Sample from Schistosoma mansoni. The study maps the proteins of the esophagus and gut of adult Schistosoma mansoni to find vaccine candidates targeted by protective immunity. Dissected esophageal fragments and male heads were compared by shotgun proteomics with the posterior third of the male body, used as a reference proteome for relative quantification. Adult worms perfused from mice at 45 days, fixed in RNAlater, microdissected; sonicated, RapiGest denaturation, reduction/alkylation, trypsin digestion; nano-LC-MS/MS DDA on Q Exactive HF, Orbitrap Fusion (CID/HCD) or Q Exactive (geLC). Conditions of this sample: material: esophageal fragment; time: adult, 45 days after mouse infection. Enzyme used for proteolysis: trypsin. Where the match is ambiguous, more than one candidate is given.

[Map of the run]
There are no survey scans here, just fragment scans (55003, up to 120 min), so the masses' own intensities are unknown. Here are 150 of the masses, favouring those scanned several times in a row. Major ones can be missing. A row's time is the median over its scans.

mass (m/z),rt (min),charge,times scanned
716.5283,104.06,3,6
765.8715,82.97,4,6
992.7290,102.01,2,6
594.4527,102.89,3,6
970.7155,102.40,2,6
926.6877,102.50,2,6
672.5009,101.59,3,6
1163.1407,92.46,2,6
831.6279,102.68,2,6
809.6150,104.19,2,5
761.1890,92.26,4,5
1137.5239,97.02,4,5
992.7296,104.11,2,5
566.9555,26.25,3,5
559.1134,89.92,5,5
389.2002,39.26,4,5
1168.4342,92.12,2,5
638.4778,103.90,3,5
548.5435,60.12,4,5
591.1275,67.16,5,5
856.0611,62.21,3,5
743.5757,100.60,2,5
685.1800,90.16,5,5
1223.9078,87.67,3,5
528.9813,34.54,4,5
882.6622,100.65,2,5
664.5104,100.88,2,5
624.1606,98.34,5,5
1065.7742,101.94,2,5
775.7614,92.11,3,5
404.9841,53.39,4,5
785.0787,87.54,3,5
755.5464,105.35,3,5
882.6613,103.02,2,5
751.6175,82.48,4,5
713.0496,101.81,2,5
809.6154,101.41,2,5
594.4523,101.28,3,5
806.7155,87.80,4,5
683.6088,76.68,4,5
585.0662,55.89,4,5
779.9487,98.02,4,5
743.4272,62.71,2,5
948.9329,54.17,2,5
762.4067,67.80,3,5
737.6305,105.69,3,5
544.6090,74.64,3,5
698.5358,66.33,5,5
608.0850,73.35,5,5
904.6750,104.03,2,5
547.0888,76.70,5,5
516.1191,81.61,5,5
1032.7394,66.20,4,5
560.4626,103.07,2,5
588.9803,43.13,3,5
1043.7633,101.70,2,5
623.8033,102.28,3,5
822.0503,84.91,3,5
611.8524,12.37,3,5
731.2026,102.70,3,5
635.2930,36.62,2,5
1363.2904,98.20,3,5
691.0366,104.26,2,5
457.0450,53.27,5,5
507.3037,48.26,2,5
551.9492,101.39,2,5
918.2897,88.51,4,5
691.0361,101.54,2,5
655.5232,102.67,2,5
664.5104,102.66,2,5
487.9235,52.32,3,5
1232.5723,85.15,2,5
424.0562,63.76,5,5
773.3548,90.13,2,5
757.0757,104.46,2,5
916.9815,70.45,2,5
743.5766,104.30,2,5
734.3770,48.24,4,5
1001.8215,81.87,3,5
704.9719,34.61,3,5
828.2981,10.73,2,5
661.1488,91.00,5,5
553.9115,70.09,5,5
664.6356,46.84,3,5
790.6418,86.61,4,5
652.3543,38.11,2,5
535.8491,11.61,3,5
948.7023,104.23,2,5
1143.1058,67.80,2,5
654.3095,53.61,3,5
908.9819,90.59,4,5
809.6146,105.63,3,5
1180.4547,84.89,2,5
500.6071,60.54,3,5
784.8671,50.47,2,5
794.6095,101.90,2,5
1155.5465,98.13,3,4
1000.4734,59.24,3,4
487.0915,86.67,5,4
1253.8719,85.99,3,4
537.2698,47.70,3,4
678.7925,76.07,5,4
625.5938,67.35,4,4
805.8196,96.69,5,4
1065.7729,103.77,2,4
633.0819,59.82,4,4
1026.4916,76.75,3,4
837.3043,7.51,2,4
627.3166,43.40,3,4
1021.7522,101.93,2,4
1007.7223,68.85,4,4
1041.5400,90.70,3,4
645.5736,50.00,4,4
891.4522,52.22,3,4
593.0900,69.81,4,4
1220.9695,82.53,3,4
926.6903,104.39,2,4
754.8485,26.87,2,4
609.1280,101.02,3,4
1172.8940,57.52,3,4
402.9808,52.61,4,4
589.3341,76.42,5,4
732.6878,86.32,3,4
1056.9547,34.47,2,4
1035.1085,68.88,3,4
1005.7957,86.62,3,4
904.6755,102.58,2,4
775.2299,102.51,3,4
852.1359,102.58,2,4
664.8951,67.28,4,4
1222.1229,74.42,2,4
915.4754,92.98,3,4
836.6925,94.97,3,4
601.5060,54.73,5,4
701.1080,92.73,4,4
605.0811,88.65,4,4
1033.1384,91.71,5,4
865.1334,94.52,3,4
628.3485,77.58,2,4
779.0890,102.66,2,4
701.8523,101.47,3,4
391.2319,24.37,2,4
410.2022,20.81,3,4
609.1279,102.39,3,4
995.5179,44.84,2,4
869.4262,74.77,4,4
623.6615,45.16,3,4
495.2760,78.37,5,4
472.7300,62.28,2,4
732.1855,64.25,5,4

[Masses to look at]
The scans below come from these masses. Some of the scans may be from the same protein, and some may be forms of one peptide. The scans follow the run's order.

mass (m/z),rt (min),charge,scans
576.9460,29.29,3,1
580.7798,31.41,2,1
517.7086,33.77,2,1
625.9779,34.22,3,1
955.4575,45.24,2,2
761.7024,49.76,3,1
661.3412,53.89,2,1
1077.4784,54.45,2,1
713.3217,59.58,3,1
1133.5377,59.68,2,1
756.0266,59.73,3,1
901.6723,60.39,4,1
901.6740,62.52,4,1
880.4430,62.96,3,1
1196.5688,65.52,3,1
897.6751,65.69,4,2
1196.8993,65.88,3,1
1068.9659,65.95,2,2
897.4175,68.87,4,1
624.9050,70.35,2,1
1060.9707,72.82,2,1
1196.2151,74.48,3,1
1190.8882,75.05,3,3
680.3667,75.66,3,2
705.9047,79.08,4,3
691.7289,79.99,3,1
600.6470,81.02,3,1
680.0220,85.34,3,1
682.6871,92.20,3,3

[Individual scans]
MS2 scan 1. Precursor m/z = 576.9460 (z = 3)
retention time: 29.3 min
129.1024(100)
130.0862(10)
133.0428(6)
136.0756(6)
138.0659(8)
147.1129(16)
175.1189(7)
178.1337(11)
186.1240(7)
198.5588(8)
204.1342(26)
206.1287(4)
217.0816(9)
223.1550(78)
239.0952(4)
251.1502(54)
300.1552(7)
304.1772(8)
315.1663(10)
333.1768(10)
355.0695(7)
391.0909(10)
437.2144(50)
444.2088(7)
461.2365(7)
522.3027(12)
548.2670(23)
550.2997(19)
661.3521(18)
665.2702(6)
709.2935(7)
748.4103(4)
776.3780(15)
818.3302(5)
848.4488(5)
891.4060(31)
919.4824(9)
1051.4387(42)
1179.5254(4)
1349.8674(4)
Marked peaks:
129.1024  y1-H2O
223.1550  a2
251.1502  b2
437.2144  b4
1051.4387  y9
891.4060  y8
204.1342  y2
548.2670  y5
550.2997  b5
661.3521  y6
147.1129  y1
776.3780  y7
522.3027  a5
333.1768  y3
391.0909  int C(cam)DD
315.1663  y3-H2O
130.0862  y1-NH3
304.1772  b3-H2O
461.2365  y4
300.1552  int IAD
186.1240  y2-H2O
444.2088  y4-NH3
133.0428  C(cam) immonium
1179.5254  y10
Leading candidate: HIADIKC(cam)DDLSQEGK
Confidence: 99%
From: Calponin (A0A3Q0KL35)

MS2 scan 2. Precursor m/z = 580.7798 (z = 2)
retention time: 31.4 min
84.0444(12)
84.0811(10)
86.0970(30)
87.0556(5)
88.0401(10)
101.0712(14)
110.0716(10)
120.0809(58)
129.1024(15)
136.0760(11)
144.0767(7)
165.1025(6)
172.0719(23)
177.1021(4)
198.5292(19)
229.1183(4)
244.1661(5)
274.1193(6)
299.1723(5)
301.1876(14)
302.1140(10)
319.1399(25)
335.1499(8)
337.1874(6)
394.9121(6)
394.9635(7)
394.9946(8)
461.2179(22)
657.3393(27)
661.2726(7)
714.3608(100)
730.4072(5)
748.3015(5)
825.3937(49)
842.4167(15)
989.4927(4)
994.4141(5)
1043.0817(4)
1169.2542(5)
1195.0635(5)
Marked peaks:
714.3608  y7
120.0809  F immonium
825.3937  y8-NH3
657.3393  y6
319.1399  b3
172.0719  b2
461.2179  y4
129.1024  y1-H2O
842.4167  y8
301.1876  y3
101.0712  Q immonium
84.0444  Q-NH3 immonium
84.0811  K-NH3 immonium
302.1140  b3-NH3
144.0767  a2
244.1661  y2
87.0556  a1
989.4927  y9
Leading candidate: NGFQGPVC(cam)GPK
Confidence: 99%
From: Calponin (A0A3Q0KL35)

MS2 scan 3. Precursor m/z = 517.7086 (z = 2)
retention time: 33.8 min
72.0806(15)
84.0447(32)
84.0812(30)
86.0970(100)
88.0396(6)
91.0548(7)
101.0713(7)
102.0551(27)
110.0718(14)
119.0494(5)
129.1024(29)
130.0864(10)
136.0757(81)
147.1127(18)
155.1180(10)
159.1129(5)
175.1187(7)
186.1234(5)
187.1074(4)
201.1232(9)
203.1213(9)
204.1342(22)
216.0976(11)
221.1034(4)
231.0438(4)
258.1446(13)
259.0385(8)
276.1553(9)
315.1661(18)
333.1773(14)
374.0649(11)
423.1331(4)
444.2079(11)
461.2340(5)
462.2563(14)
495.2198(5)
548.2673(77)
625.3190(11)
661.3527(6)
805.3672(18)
Against scan 1, the neutral mass is about 694.41 Da lighter. Recurring here: that scan's y1, y2, y3, y4, y5 and y6.
Marked peaks:
86.0970  L/I immonium
548.2673  y5
84.0447  E-H2O immonium
84.0812  K-NH3 immonium
129.1024  y1-H2O
102.0551  E immonium
204.1342  y2
315.1661  y3-H2O
147.1127  y1
333.1773  y3
444.2079  y4-NH3
374.0649  b3
216.0976  int SQ
130.0864  y1-NH3
201.1232  int LS
259.0385  b2
101.0713  Q immonium
661.3527  y6
88.0396  D immonium
461.2340  y4
186.1234  y2-H2O
231.0438  a2
187.1074  y2-NH3
Leading candidate: C(pyrocam)DDLSQEGK
Confidence: 75%
From: Calponin (A0A3Q0KL35), if the peptide is right

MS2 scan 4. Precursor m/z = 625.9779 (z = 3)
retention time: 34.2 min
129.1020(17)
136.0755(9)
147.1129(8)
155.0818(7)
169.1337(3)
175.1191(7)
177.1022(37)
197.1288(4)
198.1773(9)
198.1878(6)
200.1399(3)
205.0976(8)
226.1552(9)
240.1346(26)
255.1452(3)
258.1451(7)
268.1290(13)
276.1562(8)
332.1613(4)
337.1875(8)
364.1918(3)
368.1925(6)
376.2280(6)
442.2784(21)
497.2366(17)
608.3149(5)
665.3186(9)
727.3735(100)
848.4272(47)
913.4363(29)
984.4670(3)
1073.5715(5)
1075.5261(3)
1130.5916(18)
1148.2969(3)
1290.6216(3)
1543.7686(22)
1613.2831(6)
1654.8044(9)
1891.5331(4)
Marked peaks:
848.4272  y7
177.1022  a2
1543.7686  y14
1130.5916  y10
1654.8044  y15-NH3
136.0755  Y immonium
205.0976  b2
175.1191  y1
1073.5715  y9
255.1452  y2-NH3
1290.6216  y11
Leading candidate: GFQGPVC(cam)GPKPTYSQPR
Confidence: 90%
From: Calponin (A0A3Q0KL35)

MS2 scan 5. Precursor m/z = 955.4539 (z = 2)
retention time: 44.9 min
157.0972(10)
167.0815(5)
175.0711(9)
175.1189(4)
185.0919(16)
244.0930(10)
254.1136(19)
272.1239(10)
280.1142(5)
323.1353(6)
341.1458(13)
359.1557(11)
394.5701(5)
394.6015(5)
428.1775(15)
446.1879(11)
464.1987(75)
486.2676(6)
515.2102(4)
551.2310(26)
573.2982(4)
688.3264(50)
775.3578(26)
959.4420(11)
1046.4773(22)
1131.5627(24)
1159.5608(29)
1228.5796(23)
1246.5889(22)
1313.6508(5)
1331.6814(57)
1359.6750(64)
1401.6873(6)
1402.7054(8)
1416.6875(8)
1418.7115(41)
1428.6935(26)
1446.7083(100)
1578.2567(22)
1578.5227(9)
Marked peaks:
1446.7083  b14
464.1987  y5
1359.6750  b13
1331.6814  a13
688.3264  b6
1418.7115  a14
1159.5608  b11
551.2310  y6
1428.6935  b14-H2O
775.3578  b7
1131.5627  a11
1228.5796  b12-H2O
1246.5889  b12
1046.4773  b10
254.1136  int SPS-H2O
185.0919  int SP
446.1879  y5-H2O
359.1557  int SPSS
959.4420  b9
157.0972  int SP-CO
272.1239  int SPS
175.0711  y2-H2O
486.2676  b4
167.0815  int SP-H2O
280.1142  y3
573.2982  b5
Leading candidate: RSELSDSPSSLSLSPSSSS
Confidence: 99%
From: Smp_201600 (G4VCZ2)

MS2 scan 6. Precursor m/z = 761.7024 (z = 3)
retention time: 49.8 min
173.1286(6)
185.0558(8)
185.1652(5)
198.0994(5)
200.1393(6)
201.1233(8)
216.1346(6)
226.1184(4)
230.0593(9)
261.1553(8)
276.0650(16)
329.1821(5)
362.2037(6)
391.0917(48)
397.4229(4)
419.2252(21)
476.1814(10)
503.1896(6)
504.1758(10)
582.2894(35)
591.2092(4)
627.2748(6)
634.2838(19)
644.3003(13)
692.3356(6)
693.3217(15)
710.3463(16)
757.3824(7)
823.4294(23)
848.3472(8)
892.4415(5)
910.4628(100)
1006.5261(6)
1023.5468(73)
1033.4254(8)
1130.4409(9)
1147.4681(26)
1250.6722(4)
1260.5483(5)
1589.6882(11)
Marked peaks:
910.4628  y8
1023.5468  y9
391.0917  b3
582.2894  y5
1147.4681  b10
823.4294  y7
419.2252  y4
276.0650  b2
710.3463  y6
693.3217  y6-NH3
504.1758  b4
476.1814  a4
1130.4409  b10-NH3
201.1233  int IS
261.1553  y2
1033.4254  b9
848.3472  b7
1006.5261  y9-NH3
362.2037  y3
216.1346  int SK
173.1286  int IS-CO
692.3356  y6-H2O
329.1821  int SLQ
1260.5483  b11
1250.6722  y11
591.2092  b5
Leading candidate: C(cam)DDISKEGQNIISLQYGTNK
Confidence: 99%
From: Calponin (A0A3Q0KL35)

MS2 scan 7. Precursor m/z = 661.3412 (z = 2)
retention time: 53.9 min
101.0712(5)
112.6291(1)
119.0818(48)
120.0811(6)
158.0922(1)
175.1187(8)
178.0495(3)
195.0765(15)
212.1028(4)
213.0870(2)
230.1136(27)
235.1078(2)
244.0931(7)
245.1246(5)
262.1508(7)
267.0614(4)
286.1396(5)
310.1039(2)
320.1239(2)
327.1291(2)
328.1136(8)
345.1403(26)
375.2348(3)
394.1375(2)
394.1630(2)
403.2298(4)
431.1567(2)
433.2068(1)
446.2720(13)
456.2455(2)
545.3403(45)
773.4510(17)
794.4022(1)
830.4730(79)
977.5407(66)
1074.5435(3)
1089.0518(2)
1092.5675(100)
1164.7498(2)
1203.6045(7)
Marked peaks:
1092.5675  y10
830.4730  y8
977.5407  y9
545.3403  y5
230.1136  b2
345.1403  b3
773.4510  y7
446.2720  y4
175.1187  y1
328.1136  b3-NH3
1203.6045  y11-NH3
244.0931  int QD
262.1508  y2
120.0811  F immonium
286.1396  int GID
245.1246  y2-NH3
101.0712  Q immonium
212.1028  b2-H2O
375.2348  y3
213.0870  b2-NH3
320.1239  int DFG
327.1291  b3-H2O
158.0922  y1-NH3
433.2068  int DFGI
Leading candidate: TQDFGIDVAISR
Confidence: 99%
From: Calponin (A0A3Q0KL35)

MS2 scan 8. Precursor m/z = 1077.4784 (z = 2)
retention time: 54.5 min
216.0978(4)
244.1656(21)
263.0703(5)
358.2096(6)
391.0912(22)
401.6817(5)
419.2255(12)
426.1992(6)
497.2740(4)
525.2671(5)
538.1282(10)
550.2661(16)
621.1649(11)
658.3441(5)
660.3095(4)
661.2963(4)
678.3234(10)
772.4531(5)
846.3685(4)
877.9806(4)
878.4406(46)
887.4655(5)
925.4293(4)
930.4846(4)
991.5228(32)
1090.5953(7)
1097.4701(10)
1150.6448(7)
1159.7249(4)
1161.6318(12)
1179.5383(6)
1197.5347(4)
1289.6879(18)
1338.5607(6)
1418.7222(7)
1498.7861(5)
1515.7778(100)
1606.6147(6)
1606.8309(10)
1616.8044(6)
Marked peaks:
1515.7778  y15
878.4406  y8
991.5228  y9
391.0912  b3
1289.6879  y13
550.2661  y5
1161.6318  y11
419.2255  y4
621.1649  b5-H2O
678.3234  y6
538.1282  b4
1090.5953  y10
1418.7222  y14
426.1992  int PEGAA
525.2671  int PEGAAV
263.0703  int DM(ox)
661.2963  y6-NH3
216.0978  int TN
660.3095  y6-H2O
Leading candidate: C(cam)DDM(ox)TPEGAAVISLQMGTNK
Confidence: 99%
From: Calponin (A0A3Q0KL35)

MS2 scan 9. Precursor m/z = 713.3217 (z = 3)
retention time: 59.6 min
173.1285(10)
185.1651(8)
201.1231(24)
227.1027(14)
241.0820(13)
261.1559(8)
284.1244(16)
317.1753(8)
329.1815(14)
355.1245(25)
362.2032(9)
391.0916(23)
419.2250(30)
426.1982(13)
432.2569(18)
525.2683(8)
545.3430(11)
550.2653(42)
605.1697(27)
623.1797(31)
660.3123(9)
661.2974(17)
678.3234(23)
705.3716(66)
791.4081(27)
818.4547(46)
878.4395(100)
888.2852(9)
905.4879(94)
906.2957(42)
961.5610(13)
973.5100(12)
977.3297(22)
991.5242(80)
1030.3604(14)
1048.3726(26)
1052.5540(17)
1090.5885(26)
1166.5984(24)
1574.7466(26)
Against scan 8, this peptide measures about 16.00 Da lighter. Recurring here: that scan's b3, y4, y5, y6, y8, y9 and y10.
Marked peaks:
878.4395  y8
991.5242  y9
550.2653  y5
906.2957  b8
623.1797  b5
419.2250  y4
791.4081  y7
605.1697  b5-H2O
1048.3726  b10
1090.5885  y10
201.1231  int IS
391.0916  b3
678.3234  y6
977.3297  b9
661.2974  y6-NH3
284.1244  int PEG
1030.3604  b10-H2O
329.1815  int SLQ
227.1027  int PE
426.1982  int PEGAA
973.5100  y9-H2O
173.1285  int IS-CO
660.3123  y6-H2O
362.2032  y3
888.2852  b8-H2O
261.1559  y2
525.2683  int PEGAAV
Leading candidate: C(cam)DDMTPEGAAVISLQMGTNK
Confidence: 99%
From: Calponin (A0A3Q0KL35)

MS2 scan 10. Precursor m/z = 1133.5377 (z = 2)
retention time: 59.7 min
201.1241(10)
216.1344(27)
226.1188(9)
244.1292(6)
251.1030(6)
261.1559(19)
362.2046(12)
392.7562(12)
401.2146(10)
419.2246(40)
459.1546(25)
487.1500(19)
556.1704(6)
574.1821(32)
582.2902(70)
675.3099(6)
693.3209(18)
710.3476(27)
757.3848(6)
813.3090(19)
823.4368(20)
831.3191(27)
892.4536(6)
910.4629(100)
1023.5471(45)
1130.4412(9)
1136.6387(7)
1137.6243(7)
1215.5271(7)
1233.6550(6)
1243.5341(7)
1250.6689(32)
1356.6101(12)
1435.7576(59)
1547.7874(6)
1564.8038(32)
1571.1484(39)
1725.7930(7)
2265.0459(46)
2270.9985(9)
Against scan 6, this peptide measures about 17.02 Da lighter. The peaks in common include that scan's y3, y4, y5, y6, y7, y8, y9 and y11. Moved by the same mass: scan 6's b4 to 487.1500, b5 to 574.1821, b7 to 831.3191, b10 to 1130.4412, b11 to 1243.5341.
Marked peaks:
910.4629  y8
582.2902  y5
1435.7576  y13
1023.5471  y9
419.2246  y4
1564.8038  y14
574.1821  b5
1250.6689  y11
710.3476  y6
216.1344  int SK
831.3191  b7
459.1546  a4
823.4368  y7
261.1559  y2
813.3090  b7-H2O
487.1500  b4
693.3209  y6-NH3
1356.6101  b12
362.2046  y3
201.1241  int IS
401.2146  y4-H2O
1130.4412  b10
1243.5341  b11
1215.5271  a11
1136.6387  y10
244.1292  y2-NH3
556.1704  b5-H2O
892.4536  y8-H2O
1233.6550  y11-NH3
1547.7874  y14-NH3
Leading candidate: C(pyrocam)DDISKEGQNIISLQYGTNK
Confidence: 70%
From: Calponin (A0A3Q0KL35), if the peptide is right

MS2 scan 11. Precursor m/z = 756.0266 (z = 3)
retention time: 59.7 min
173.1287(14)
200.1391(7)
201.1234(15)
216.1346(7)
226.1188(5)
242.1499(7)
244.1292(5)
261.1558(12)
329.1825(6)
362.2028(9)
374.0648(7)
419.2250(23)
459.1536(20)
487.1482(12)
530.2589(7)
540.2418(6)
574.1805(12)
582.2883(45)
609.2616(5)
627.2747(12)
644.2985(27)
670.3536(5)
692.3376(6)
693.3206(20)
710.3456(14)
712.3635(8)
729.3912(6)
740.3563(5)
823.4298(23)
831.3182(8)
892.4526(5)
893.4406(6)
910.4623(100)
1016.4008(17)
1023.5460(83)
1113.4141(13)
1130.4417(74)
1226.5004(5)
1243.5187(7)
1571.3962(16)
Against scan 6, this peptide measures about 17.03 Da lighter. Recurring here: that scan's y2, y3, y4, y5, y6, y7, y8 and y9. Shifted by that mass: scan 6's b3 to 374.0648, b4 to 487.1482, b5 to 574.1805, b7 to 831.3182, b9 to 1016.4008.
Marked peaks:
910.4623  y8
1023.5460  y9
1130.4417  b10
582.2883  y5
419.2250  y4
823.4298  y7
693.3206  y6-NH3
459.1536  a4
1016.4008  b9
201.1234  int IS
710.3456  y6
173.1287  int IS-CO
1113.4141  b10-NH3
261.1558  y2
574.1805  b5
487.1482  b4
362.2028  y3
831.3182  b7
1243.5187  b11
216.1346  int SK
374.0648  b3
242.1499  int LQ
893.4406  y8-NH3
692.3376  y6-H2O
329.1825  int SLQ
244.1292  y2-NH3
892.4526  y8-H2O
1226.5004  b11-NH3
Leading candidate: C(pyrocam)DDISKEGQNIISLQYGTNK
Confidence: 70%
From: Calponin (A0A3Q0KL35), if the peptide is right

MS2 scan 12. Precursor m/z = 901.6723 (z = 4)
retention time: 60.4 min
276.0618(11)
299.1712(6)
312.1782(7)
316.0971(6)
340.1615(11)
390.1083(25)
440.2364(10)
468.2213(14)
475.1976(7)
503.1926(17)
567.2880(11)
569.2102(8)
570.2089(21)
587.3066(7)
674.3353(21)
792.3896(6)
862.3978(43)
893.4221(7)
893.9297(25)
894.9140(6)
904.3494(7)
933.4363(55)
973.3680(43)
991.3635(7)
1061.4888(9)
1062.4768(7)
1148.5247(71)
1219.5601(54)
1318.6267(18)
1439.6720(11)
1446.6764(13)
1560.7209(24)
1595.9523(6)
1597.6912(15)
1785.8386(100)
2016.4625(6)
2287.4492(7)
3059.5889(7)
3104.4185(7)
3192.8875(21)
Marked peaks:
1785.8386  y17
1148.5247  y11
933.4363  y9
1219.5601  y12
862.3978  y8
973.3680  b10-H2O
390.1083  b3
1560.7209  y15
674.3353  y6
1318.6267  y13
503.1926  b4
468.2213  int PQNQ
1446.6764  y14
567.2880  int PQNQV
276.0618  b2
340.1615  int PQN
440.2364  y4
1061.4888  y10
904.3494  b9
312.1782  y2
475.1976  a4
893.4221  y17++
991.3635  b10
587.3066  y5
299.1712  int GLQ
Leading candidate: C(cam)DNLSADGASVIGLQM(ox)GLPQNQVASQAGMSFGAHR
Confidence: 99%
From: Calponin (A0A3Q0KL35)

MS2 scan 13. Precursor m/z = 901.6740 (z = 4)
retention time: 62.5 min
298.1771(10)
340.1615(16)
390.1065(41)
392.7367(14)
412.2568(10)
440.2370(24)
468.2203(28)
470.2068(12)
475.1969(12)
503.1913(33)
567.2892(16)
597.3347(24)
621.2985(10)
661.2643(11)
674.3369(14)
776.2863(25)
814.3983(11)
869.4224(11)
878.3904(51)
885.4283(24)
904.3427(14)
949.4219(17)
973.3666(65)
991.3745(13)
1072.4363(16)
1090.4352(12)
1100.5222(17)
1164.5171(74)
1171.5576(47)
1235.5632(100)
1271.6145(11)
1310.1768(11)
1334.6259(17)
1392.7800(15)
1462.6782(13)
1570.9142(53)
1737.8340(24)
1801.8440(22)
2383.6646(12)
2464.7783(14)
Same precursor as scan 12, but 2 min later. A modification may sit on another residue here, which would move the fragments between the two sites. Shared peaks include scan 12's b3, b4, b9, b10, y4 and y6.
Marked peaks:
1235.5632  y12
1164.5171  y11
973.3666  b10-H2O
878.3904  y8
1171.5576  y12-CH4SO
390.1065  b3
503.1913  b4
468.2203  int PQNQ
776.2863  b7
1737.8340  y17-CH4SO
440.2370  y4
885.4283  y9-CH4SO
1801.8440  y17
949.4219  y9
1334.6259  y13
1100.5222  y11-CH4SO
1072.4363  b11-H2O
340.1615  int PQN
567.2892  int PQNQV
674.3369  y6
904.3427  b9
991.3745  b10
1462.6782  y14
475.1969  a4
1090.4352  b11
661.2643  b6
814.3983  y8-CH4SO
412.2568  int IGLQ
Leading candidate: C(cam)DNLSADGASVIGLQMGLPQNQVASQAGM(ox)SFGAHR
Confidence: 90%
From: Calponin (A0A3Q0KL35)

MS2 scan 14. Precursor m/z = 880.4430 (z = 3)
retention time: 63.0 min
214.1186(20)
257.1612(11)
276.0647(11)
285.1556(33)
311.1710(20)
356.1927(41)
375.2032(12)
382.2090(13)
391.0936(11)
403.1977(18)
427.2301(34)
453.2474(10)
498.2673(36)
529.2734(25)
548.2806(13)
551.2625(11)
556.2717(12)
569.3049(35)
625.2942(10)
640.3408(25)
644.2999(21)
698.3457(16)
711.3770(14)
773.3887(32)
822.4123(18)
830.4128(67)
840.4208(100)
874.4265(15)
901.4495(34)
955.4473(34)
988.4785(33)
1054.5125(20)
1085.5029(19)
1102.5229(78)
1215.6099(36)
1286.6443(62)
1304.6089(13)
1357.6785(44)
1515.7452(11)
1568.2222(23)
Marked peaks:
1102.5229  y12
830.4128  y9
1286.6443  y14
1357.6785  y15
356.1927  b5
498.2673  b7
1215.6099  y13
569.3049  b8
427.2301  b6
901.4495  y10
988.4785  y11
285.1556  b4
773.3887  y8
640.3408  b9
214.1186  b3
1085.5029  y12-NH3
711.3770  b10
548.2806  y6
257.1612  a4
1515.7452  y17
Leading candidate: AAAAAAAAAAAEAAASAAAINSAGPQGGTSAR
Confidence: 98%
From: Putative small nuclear ribonucleoprotein U1a,U2b (G4VK63)
Likely also present: QFVC(cam)DFC(cam)DDFSYVDPVDGSHTK, charge 3, m/z 880.03; its peaks: b3 375.2032, y5 529.2734, y6 644.2999, y8 840.4208, y9 955.4473, y10 1054.5125, y12 1304.6089

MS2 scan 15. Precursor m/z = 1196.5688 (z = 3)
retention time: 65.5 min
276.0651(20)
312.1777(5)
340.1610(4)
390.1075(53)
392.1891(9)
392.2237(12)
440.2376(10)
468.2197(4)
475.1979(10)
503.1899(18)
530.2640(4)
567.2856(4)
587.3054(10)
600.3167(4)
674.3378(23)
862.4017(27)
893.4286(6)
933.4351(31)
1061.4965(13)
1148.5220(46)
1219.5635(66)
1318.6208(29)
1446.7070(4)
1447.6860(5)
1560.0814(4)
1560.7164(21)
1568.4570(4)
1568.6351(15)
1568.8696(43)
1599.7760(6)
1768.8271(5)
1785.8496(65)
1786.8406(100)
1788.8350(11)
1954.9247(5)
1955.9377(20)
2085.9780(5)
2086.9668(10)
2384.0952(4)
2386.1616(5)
Compared with scan 12, this peptide measures about 15.98 Da lighter. Recurring here: that scan's y10, y11, y12, y13, y14, y15, y17 and y17++.
Marked peaks:
1786.8406  y17 M+1
1219.5635  y12
1785.8496  y17
390.1075  b3
1148.5220  y11
933.4351  y9
1318.6208  y13
862.4017  y8
674.3378  y6
1560.7164  y15
276.0651  b2
1955.9377  y19
503.1899  b4
1061.4965  y10
587.3054  y5
440.2376  y4
475.1979  a4
2086.9668  y20
893.4286  y17++
1599.7760  y32++
1768.8271  y17-NH3
312.1777  y2
468.2197  int PQNQ
567.2856  int PQNQV
340.1610  int PQN
1446.7070  y14
Leading candidate: C(cam)DNLSADGASVIGLQMGLPQNQVASQAGMSFGAHR
Confidence: 99%
From: Calponin (A0A3Q0KL35)

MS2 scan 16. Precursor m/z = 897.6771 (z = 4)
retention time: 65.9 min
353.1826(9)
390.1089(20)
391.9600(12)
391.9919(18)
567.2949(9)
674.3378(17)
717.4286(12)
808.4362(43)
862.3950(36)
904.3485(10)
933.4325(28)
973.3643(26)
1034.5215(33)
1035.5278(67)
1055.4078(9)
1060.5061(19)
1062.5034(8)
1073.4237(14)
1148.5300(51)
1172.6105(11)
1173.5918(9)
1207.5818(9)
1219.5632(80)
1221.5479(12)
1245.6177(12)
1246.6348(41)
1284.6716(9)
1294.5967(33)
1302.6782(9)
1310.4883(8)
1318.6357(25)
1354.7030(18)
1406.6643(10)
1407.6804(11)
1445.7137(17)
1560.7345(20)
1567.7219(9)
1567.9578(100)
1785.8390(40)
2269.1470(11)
The same neutral mass as scan 15, in a different charge state and at about the same time. Recurring here: that scan's y6, y8, y9, y11, y12, y13, y15 and y17.
Marked peaks:
1219.5632  y12
1148.5300  y11
1785.8390  y17
862.3950  y8
933.4325  y9
973.3643  b10-H2O
1318.6357  y13
1560.7345  y15
390.1089  b3
674.3378  y6
1073.4237  b11-NH3
904.3485  b9
Leading candidate: C(cam)DNLSADGASVIGLQMGLPQNQVASQAGMSFGAHR
Confidence: 90%
From: Calponin (A0A3Q0KL35)

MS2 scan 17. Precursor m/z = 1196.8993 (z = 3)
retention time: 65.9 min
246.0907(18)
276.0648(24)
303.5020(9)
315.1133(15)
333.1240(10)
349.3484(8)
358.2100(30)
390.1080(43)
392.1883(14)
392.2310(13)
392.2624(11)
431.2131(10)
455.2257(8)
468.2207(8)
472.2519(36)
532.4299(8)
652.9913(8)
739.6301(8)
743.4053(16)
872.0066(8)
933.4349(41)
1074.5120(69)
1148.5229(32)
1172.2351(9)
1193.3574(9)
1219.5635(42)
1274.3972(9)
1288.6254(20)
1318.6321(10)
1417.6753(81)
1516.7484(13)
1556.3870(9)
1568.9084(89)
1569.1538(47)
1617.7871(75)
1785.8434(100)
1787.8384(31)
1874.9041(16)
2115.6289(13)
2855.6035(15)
Marked peaks:
1785.8434  y17
390.1080  b3
1219.5635  y12
933.4349  y9
1148.5229  y11
276.0648  b2
1318.6321  y13
468.2207  int PQNQ
Leading candidate: C(cam)DNLSADGASVIGLQMGLPQNQVASQAGMSFGAHR isolated at M+1
Confidence: 60%
From: Calponin (A0A3Q0KL35), if the peptide is right

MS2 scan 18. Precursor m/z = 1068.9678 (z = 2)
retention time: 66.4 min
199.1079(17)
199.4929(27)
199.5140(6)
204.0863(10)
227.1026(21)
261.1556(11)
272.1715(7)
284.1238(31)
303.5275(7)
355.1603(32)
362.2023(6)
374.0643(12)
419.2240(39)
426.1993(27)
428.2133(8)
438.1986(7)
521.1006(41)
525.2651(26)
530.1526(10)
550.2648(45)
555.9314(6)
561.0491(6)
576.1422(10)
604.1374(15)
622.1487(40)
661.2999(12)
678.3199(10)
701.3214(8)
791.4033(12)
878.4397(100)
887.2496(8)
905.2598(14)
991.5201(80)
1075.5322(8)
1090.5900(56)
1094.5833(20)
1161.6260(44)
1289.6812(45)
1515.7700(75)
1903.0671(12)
Relative to scan 8, the neutral mass is about 17.02 Da lighter. The peaks in common include that scan's y5, y6, y8, y9, y10, y11, y13 and y15. Shifted by that mass: scan 8's b3 to 374.0643, b4 to 521.1006.
Marked peaks:
878.4397  y8
991.5201  y9
1515.7700  y15
1090.5900  y10
1289.6812  y13
550.2648  y5
1161.6260  y11
521.1006  b4
622.1487  b5
419.2240  y4
355.1603  int PEGA
284.1238  int PEG
426.1993  int PEGAA
525.2651  int PEGAAV
227.1026  int PE
199.1079  int TP
604.1374  b5-H2O
905.2598  b8
661.2999  y6-NH3
791.4033  y7
374.0643  b3
261.1556  y2
678.3199  y6
887.2496  b8-H2O
362.2023  y3
Leading candidate: C(pyrocam)DDM(ox)TPEGAAVISLQMGTNK
Confidence: 70%
From: Calponin (A0A3Q0KL35), if the peptide is right

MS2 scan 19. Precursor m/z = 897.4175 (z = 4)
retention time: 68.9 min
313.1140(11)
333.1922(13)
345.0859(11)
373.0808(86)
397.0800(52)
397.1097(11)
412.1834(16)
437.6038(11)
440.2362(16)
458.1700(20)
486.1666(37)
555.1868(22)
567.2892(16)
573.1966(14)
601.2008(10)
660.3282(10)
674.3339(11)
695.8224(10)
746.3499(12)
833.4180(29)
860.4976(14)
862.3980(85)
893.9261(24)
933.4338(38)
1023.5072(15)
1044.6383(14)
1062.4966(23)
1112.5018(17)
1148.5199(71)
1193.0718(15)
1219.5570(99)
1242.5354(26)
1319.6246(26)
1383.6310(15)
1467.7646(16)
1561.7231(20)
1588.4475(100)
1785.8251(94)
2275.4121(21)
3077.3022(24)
Marked peaks:
1219.5570  y12
1785.8251  y17
373.0808  b3
862.3980  y8
1148.5199  y11
933.4338  y9
486.1666  b4
555.1868  b5-H2O
458.1700  a4
567.2892  int PQNQV
440.2362  y4
573.1966  b5
674.3339  y6
345.0859  a3
Leading candidate: C(pyrocam)DNLSADGASVIGLQM(ox)GLPQNQVASQAGMSFGAHR
Confidence: 35%
From: Calponin (A0A3Q0KL35), if the peptide is right

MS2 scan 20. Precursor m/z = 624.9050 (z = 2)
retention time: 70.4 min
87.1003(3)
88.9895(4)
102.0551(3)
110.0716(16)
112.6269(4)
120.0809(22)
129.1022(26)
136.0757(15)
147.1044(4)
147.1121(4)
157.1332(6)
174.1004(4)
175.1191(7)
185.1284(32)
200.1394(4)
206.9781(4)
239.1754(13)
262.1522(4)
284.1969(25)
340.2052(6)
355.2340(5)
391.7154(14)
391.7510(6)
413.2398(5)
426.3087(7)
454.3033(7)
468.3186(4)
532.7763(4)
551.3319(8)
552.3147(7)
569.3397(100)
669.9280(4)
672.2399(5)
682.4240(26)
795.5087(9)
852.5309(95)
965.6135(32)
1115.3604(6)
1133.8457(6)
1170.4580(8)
Marked peaks:
569.3397  y5
852.5309  y8
185.1284  b2
965.6135  y9
682.4240  y6
284.1969  b3
795.5087  y7
551.3319  y5-H2O
552.3147  y5-NH3
454.3033  b5
175.1191  y1
426.3087  a5
157.1332  a2
262.1522  y2
Leading candidate: LAVLGLLPPISR
Confidence: 99%
From: HECT-type E3 ubiquitin transferase (A0A3Q0KMS4)

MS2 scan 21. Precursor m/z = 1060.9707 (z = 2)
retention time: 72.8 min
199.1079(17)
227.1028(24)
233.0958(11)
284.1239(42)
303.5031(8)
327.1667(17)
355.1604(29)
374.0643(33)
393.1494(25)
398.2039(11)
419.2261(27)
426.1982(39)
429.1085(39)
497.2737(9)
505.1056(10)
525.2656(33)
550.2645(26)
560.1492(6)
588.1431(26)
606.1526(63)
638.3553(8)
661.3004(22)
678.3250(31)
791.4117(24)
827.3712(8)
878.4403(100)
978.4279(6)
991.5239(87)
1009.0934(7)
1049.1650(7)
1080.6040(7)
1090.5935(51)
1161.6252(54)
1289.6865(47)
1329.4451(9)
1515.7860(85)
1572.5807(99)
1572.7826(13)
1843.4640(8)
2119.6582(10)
Against scan 9, this peptide measures about 17.02 Da lighter. The peaks in common include that scan's y4, y5, y6, y7, y8, y9 and y10. Shifted by that mass: that scan's b5 to 606.1526.
Marked peaks:
878.4403  y8
991.5239  y9
1515.7860  y15
606.1526  b5
1161.6252  y11
1090.5935  y10
1289.6865  y13
284.1239  int PEG
426.1982  int PEGAA
525.2656  int PEGAAV
374.0643  b3
678.3250  y6
355.1604  int PEGA
419.2261  y4
588.1431  b5-H2O
550.2645  y5
791.4117  y7
227.1028  int PE
661.3004  y6-NH3
199.1079  int TP
233.0958  int MT
505.1056  b4
Leading candidate: C(pyrocam)DDMTPEGAAVISLQMGTNK
Confidence: 70%
From: Calponin (A0A3Q0KL35), if the peptide is right

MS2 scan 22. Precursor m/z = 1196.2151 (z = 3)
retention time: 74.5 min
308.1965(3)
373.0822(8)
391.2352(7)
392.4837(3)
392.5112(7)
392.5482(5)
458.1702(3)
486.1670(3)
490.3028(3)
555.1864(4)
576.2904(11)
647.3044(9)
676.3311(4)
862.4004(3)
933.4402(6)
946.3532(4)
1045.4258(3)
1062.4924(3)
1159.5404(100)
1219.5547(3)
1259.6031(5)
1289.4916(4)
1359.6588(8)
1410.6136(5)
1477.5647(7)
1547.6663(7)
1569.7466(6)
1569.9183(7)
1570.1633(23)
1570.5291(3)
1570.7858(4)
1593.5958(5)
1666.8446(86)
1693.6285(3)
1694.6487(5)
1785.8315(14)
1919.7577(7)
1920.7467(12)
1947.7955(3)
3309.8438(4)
Marked peaks:
1785.8315  y17
373.0822  b3
933.4402  y9
555.1864  b5-H2O
458.1702  a4
862.4004  y8
486.1670  b4
1219.5547  y12
Leading candidate: C(cam)DN(-nh3)LSADGASVIGLQM(ox)GLPQNQVASQAGMSFGAHR
Confidence: 35%
From: Calponin (A0A3Q0KL35), if the peptide is right

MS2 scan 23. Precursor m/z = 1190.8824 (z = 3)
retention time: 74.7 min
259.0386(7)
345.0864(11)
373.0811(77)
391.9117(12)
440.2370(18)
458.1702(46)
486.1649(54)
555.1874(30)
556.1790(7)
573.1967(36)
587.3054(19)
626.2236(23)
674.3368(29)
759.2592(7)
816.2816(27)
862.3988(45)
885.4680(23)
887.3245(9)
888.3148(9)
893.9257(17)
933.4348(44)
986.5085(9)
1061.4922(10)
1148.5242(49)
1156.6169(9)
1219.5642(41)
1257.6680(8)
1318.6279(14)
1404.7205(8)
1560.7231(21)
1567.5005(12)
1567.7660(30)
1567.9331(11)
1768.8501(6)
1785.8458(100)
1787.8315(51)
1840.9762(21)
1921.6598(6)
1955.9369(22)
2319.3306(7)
Marked peaks:
373.0811  b3
486.1649  b4
1148.5242  y11
458.1702  a4
862.3988  y8
933.4348  y9
1219.5642  y12
573.1967  b5
555.1874  b5-H2O
674.3368  y6
816.2816  b8
626.2236  b6-H2O
1955.9369  y19
1560.7231  y15
587.3054  y5
440.2370  y4
1318.6279  y13
345.0864  a3
1061.4922  y10
887.3245  b9
259.0386  b2
759.2592  b7
Leading candidate: C(pyrocam)DNLSADGASVIGLQMGLPQNQVASQAGMSFGAHR
Confidence: 40%
From: Calponin (A0A3Q0KL35), if the peptide is right

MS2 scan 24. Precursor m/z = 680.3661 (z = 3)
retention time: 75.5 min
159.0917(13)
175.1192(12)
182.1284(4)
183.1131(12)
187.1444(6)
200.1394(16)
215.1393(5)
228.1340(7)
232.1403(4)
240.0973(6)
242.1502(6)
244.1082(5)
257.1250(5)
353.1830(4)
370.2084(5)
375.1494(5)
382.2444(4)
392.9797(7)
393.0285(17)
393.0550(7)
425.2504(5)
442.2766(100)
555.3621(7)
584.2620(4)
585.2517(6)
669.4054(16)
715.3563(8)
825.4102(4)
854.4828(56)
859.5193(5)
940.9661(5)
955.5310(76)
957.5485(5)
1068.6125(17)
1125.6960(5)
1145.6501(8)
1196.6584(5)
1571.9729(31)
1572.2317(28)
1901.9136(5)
Marked peaks:
442.2766  y4
955.5310  y9
854.4828  y8
1068.6125  y10
200.1394  a2
669.4054  y6
159.0917  W immonium
175.1192  y1
715.3563  b6
555.3621  y5
228.1340  b2
585.2517  b5-NH3
242.1502  int IQ
187.1444  int LT-CO
375.1494  int MGW
1196.6584  y11
244.1082  int GW
215.1393  int LT
425.2504  y4-NH3
370.2084  int IQQ
257.1250  int QQ
825.4102  b7-H2O
232.1403  y2
584.2620  b5-H2O
Leading candidate: QVMGWIQQLTGQNIPLGR
Confidence: 99%
From: Calponin (A0A3Q0KL35)

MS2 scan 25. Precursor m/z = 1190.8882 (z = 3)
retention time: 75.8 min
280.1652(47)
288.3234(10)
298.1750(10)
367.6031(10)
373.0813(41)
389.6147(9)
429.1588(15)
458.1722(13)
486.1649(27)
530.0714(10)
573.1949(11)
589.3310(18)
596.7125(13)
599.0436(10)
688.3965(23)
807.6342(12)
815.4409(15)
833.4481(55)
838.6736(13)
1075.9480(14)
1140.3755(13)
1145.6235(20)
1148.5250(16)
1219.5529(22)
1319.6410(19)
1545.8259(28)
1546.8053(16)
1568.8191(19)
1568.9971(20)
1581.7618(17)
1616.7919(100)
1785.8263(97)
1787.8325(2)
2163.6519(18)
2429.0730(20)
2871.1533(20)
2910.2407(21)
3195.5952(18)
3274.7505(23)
Marked peaks:
1785.8263  b18
373.0813  b3
486.1649  b4
1219.5529  y12
1148.5250  y11
458.1722  a4
573.1949  b5
Leading candidate: C(cam)DN(-nh3)LSADGASVIGLQMGLPQNQVASQAGMSFGAHR
Confidence: 40%
From: Calponin (A0A3Q0KL35), if the peptide is right

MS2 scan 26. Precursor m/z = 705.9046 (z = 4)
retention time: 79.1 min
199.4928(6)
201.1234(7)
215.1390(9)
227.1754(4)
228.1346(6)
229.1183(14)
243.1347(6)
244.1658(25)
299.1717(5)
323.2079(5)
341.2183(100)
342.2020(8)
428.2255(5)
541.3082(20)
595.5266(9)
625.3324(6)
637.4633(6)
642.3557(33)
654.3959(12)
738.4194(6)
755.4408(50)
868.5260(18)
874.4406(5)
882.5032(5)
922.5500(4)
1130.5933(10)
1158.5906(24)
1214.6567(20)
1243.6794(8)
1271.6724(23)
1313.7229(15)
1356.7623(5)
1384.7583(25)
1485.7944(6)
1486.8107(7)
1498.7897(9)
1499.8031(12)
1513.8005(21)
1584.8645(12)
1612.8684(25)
Marked peaks:
341.2183  y3
755.4408  b7
642.3557  b6
244.1658  y2
1384.7583  y12
1214.6567  y10
868.5260  b8
1313.7229  y11
229.1183  int VE
1499.8031  y13 M+1
215.1390  b2
1498.7897  y13
342.2020  int LVE
201.1234  int VE-CO
738.4194  b7-NH3
625.3324  b6-NH3
228.1346  int IN
243.1347  int EL
323.2079  y3-H2O
428.2255  int KNGQ
299.1717  int GQI
922.5500  y8
227.1754  int IL
Leading candidate: TLKNGQILVELINAVYERTPNLPPK
Confidence: 90%
From: Calponin (A0A3Q0KL35)

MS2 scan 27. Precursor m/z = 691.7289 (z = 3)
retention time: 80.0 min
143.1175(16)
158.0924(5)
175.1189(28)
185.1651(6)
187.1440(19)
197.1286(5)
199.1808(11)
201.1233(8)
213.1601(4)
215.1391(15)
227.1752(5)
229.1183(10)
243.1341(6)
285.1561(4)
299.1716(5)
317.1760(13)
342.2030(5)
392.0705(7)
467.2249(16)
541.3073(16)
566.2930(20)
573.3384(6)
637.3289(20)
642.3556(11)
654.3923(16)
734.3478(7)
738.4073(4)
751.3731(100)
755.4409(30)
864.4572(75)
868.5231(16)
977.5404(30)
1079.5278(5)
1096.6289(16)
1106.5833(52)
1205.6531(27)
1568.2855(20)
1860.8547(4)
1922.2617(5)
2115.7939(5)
Compared with scan 26, the neutral mass is about 747.42 Da lighter. Recurring here: scan 26's b2, b6, b7 and b8. Moved by the same mass: that scan's y10 to 467.2249 (y3 here), y11 to 566.2930 (y4 here), y12 to 637.3289 (y5 here), y13 to 751.3731 (y6 here).
Marked peaks:
751.3731  y6
864.4572  y7
1106.5833  y9
755.4409  b7
977.5404  y8
175.1189  y1
1205.6531  y10
637.3289  y5
566.2930  y4
187.1440  a2
868.5231  b8
467.2249  y3
1096.6289  b10
215.1391  b2
642.3556  b6
199.1808  int IL-CO
229.1183  int VE
201.1233  int VE-CO
734.3478  y6-NH3
243.1341  int EL
185.1651  int LV-CO
299.1716  int GQI
197.1286  b2-H2O
342.2030  int LVE
227.1752  int IL
158.0924  y1-NH3
213.1601  int LV
738.4073  b7-NH3
285.1561  int NAV
Leading candidate: TLKNGQILVELINAVYER
Confidence: 99%
From: Calponin (A0A3Q0KL35)

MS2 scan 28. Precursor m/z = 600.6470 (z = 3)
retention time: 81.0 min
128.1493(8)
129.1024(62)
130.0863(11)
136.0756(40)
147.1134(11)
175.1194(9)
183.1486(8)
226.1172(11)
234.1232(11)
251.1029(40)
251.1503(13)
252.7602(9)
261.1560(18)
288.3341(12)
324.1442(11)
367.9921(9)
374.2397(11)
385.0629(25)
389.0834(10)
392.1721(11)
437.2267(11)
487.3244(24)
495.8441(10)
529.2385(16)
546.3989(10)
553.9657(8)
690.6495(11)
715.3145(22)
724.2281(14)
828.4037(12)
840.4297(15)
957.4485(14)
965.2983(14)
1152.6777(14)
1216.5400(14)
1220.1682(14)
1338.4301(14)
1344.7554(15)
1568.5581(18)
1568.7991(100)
Marked peaks:
129.1024  y1-H2O
136.0756  Y immonium
251.1029  a2
487.3244  y4
715.3145  b5
261.1560  y2
529.2385  b4
957.4485  b7
828.4037  b6
147.1134  y1
130.0863  y1-NH3
374.2397  y3
437.2267  int LHW
Leading candidate: DYLHWLEENLLLNK
Confidence: 99%
From: Smp_201600 (G4VCZ2)

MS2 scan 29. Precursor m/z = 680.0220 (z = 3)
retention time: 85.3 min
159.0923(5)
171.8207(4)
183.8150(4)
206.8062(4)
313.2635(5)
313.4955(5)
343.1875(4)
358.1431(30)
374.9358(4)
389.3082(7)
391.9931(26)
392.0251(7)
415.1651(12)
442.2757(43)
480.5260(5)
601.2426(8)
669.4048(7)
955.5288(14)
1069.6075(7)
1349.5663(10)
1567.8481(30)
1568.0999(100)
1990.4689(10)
Against scan 24, this peptide measures about 1.03 Da lighter. The peaks in common include that scan's y4, y6 and y9.
Marked peaks:
442.2757  y4
358.1431  b3
955.5288  y9
415.1651  b4
601.2426  b5
669.4048  y6
159.0923  W immonium
Leading candidate: (pyro)-QVM(ox)GWIQQLTGQNIPLGR
Confidence: 90%
From: Calponin (A0A3Q0KL35)

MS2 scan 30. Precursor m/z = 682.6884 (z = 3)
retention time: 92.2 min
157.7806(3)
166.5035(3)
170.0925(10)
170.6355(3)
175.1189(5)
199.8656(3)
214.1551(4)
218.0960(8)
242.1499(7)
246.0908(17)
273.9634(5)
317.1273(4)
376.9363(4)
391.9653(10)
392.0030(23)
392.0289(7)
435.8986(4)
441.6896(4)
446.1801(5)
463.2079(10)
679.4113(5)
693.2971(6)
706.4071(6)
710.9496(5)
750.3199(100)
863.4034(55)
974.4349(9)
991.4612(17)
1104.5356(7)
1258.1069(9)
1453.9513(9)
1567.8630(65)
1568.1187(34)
Marked peaks:
750.3199  y6
863.4034  y7
991.4612  y8
246.0908  b2
463.2079  y3
974.4349  y8-NH3
218.0960  a2
242.1499  int LQ
1104.5356  y9
693.2971  y5
175.1189  y1
446.1801  y3-NH3
317.1273  b3
214.1551  int LQ-CO
Leading candidate: NMAQVLATLLQLGTEC(cam)QR
Confidence: 99%
From: Calponin (A0A3Q0KL35)

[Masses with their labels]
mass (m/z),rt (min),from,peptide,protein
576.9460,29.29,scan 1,HIADIKC(cam)DDLSQEGK,Calponin (A0A3Q0KL35)
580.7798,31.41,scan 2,NGFQGPVC(cam)GPK,Calponin (A0A3Q0KL35)
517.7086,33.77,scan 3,C(pyrocam)DDLSQEGK (uncertain),"Calponin (A0A3Q0KL35), if the peptide is right"
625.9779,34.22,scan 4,GFQGPVC(cam)GPKPTYSQPR,Calponin (A0A3Q0KL35)
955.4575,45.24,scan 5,RSELSDSPSSLSLSPSSSS,Smp_201600 (G4VCZ2)
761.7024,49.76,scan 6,C(cam)DDISKEGQNIISLQYGTNK,Calponin (A0A3Q0KL35)
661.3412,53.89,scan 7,TQDFGIDVAISR,Calponin (A0A3Q0KL35)
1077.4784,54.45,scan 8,C(cam)DDM(ox)TPEGAAVISLQMGTNK,Calponin (A0A3Q0KL35)
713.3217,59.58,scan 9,C(cam)DDMTPEGAAVISLQMGTNK,Calponin (A0A3Q0KL35)
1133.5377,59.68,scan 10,C(pyrocam)DDISKEGQNIISLQYGTNK (uncertain),"Calponin (A0A3Q0KL35), if the peptide is right"
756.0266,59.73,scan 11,C(pyrocam)DDISKEGQNIISLQYGTNK (uncertain),"Calponin (A0A3Q0KL35), if the peptide is right"
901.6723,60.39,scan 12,C(cam)DNLSADGASVIGLQM(ox)GLPQNQVASQAGMSFGAHR,Calponin (A0A3Q0KL35)
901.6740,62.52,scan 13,C(cam)DNLSADGASVIGLQMGLPQNQVASQAGM(ox)SFGAHR,Calponin (A0A3Q0KL35)
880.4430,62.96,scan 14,AAAAAAAAAAAEAAASAAAINSAGPQGGTSAR,"Putative small nuclear ribonucleoprotein U1a,U2b (G4VK63)"
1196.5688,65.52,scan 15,C(cam)DNLSADGASVIGLQMGLPQNQVASQAGMSFGAHR,Calponin (A0A3Q0KL35)
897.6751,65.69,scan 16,C(cam)DNLSADGASVIGLQMGLPQNQVASQAGMSFGAHR,Calponin (A0A3Q0KL35)
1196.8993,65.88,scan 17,C(cam)DNLSADGASVIGLQMGLPQNQVASQAGMSFGAHR isolated at M+1 (uncertain),"Calponin (A0A3Q0KL35), if the peptide is right"
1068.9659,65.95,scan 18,C(pyrocam)DDM(ox)TPEGAAVISLQMGTNK (uncertain),"Calponin (A0A3Q0KL35), if the peptide is right"
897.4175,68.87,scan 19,C(pyrocam)DNLSADGASVIGLQM(ox)GLPQNQVASQAGMSFGAHR (only a guess),"Calponin (A0A3Q0KL35), if the peptide is right"
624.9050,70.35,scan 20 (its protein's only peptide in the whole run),LAVLGLLPPISR,HECT-type E3 ubiquitin transferase (A0A3Q0KMS4) (rests on one peptide)
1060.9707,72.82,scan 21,C(pyrocam)DDMTPEGAAVISLQMGTNK (uncertain),"Calponin (A0A3Q0KL35), if the peptide is right"
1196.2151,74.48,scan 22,C(cam)DN(-nh3)LSADGASVIGLQM(ox)GLPQNQVASQAGMSFGAHR (only a guess),"Calponin (A0A3Q0KL35), if the peptide is right"
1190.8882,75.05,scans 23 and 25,C(pyrocam)DNLSADGASVIGLQMGLPQNQVASQAGMSFGAHR (only a guess),"Calponin (A0A3Q0KL35), if the peptide is right"
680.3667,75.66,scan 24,QVMGWIQQLTGQNIPLGR,Calponin (A0A3Q0KL35)
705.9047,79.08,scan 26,TLKNGQILVELINAVYERTPNLPPK,Calponin (A0A3Q0KL35)
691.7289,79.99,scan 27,TLKNGQILVELINAVYER,Calponin (A0A3Q0KL35)
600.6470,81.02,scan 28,DYLHWLEENLLLNK,Smp_201600 (G4VCZ2)
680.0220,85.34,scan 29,(pyro)-QVM(ox)GWIQQLTGQNIPLGR,Calponin (A0A3Q0KL35)
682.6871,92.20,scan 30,NMAQVLATLLQLGTEC(cam)QR,Calponin (A0A3Q0KL35)

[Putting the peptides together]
- Scans 1, 2, 4, 6, 7, 8, 9, 12, 13, 15, 16, 24, 26, 27, 29 and 30: 11 peptides of Calponin (A0A3Q0KL35). These scans cover residues 5-16, 29-46, 52-76, 127-162, 204-223, 237-251, 282-301 and 321-355 of its 361 residues. Scans 3, 10, 11, 17, 18, 19, 21, 22, 23 and 25 may belong here too.
- Scans 5 and 28: 2 peptides of Smp_201600 (G4VCZ2). These scans cover residues 41-59 and 95-108 of its 130 residues.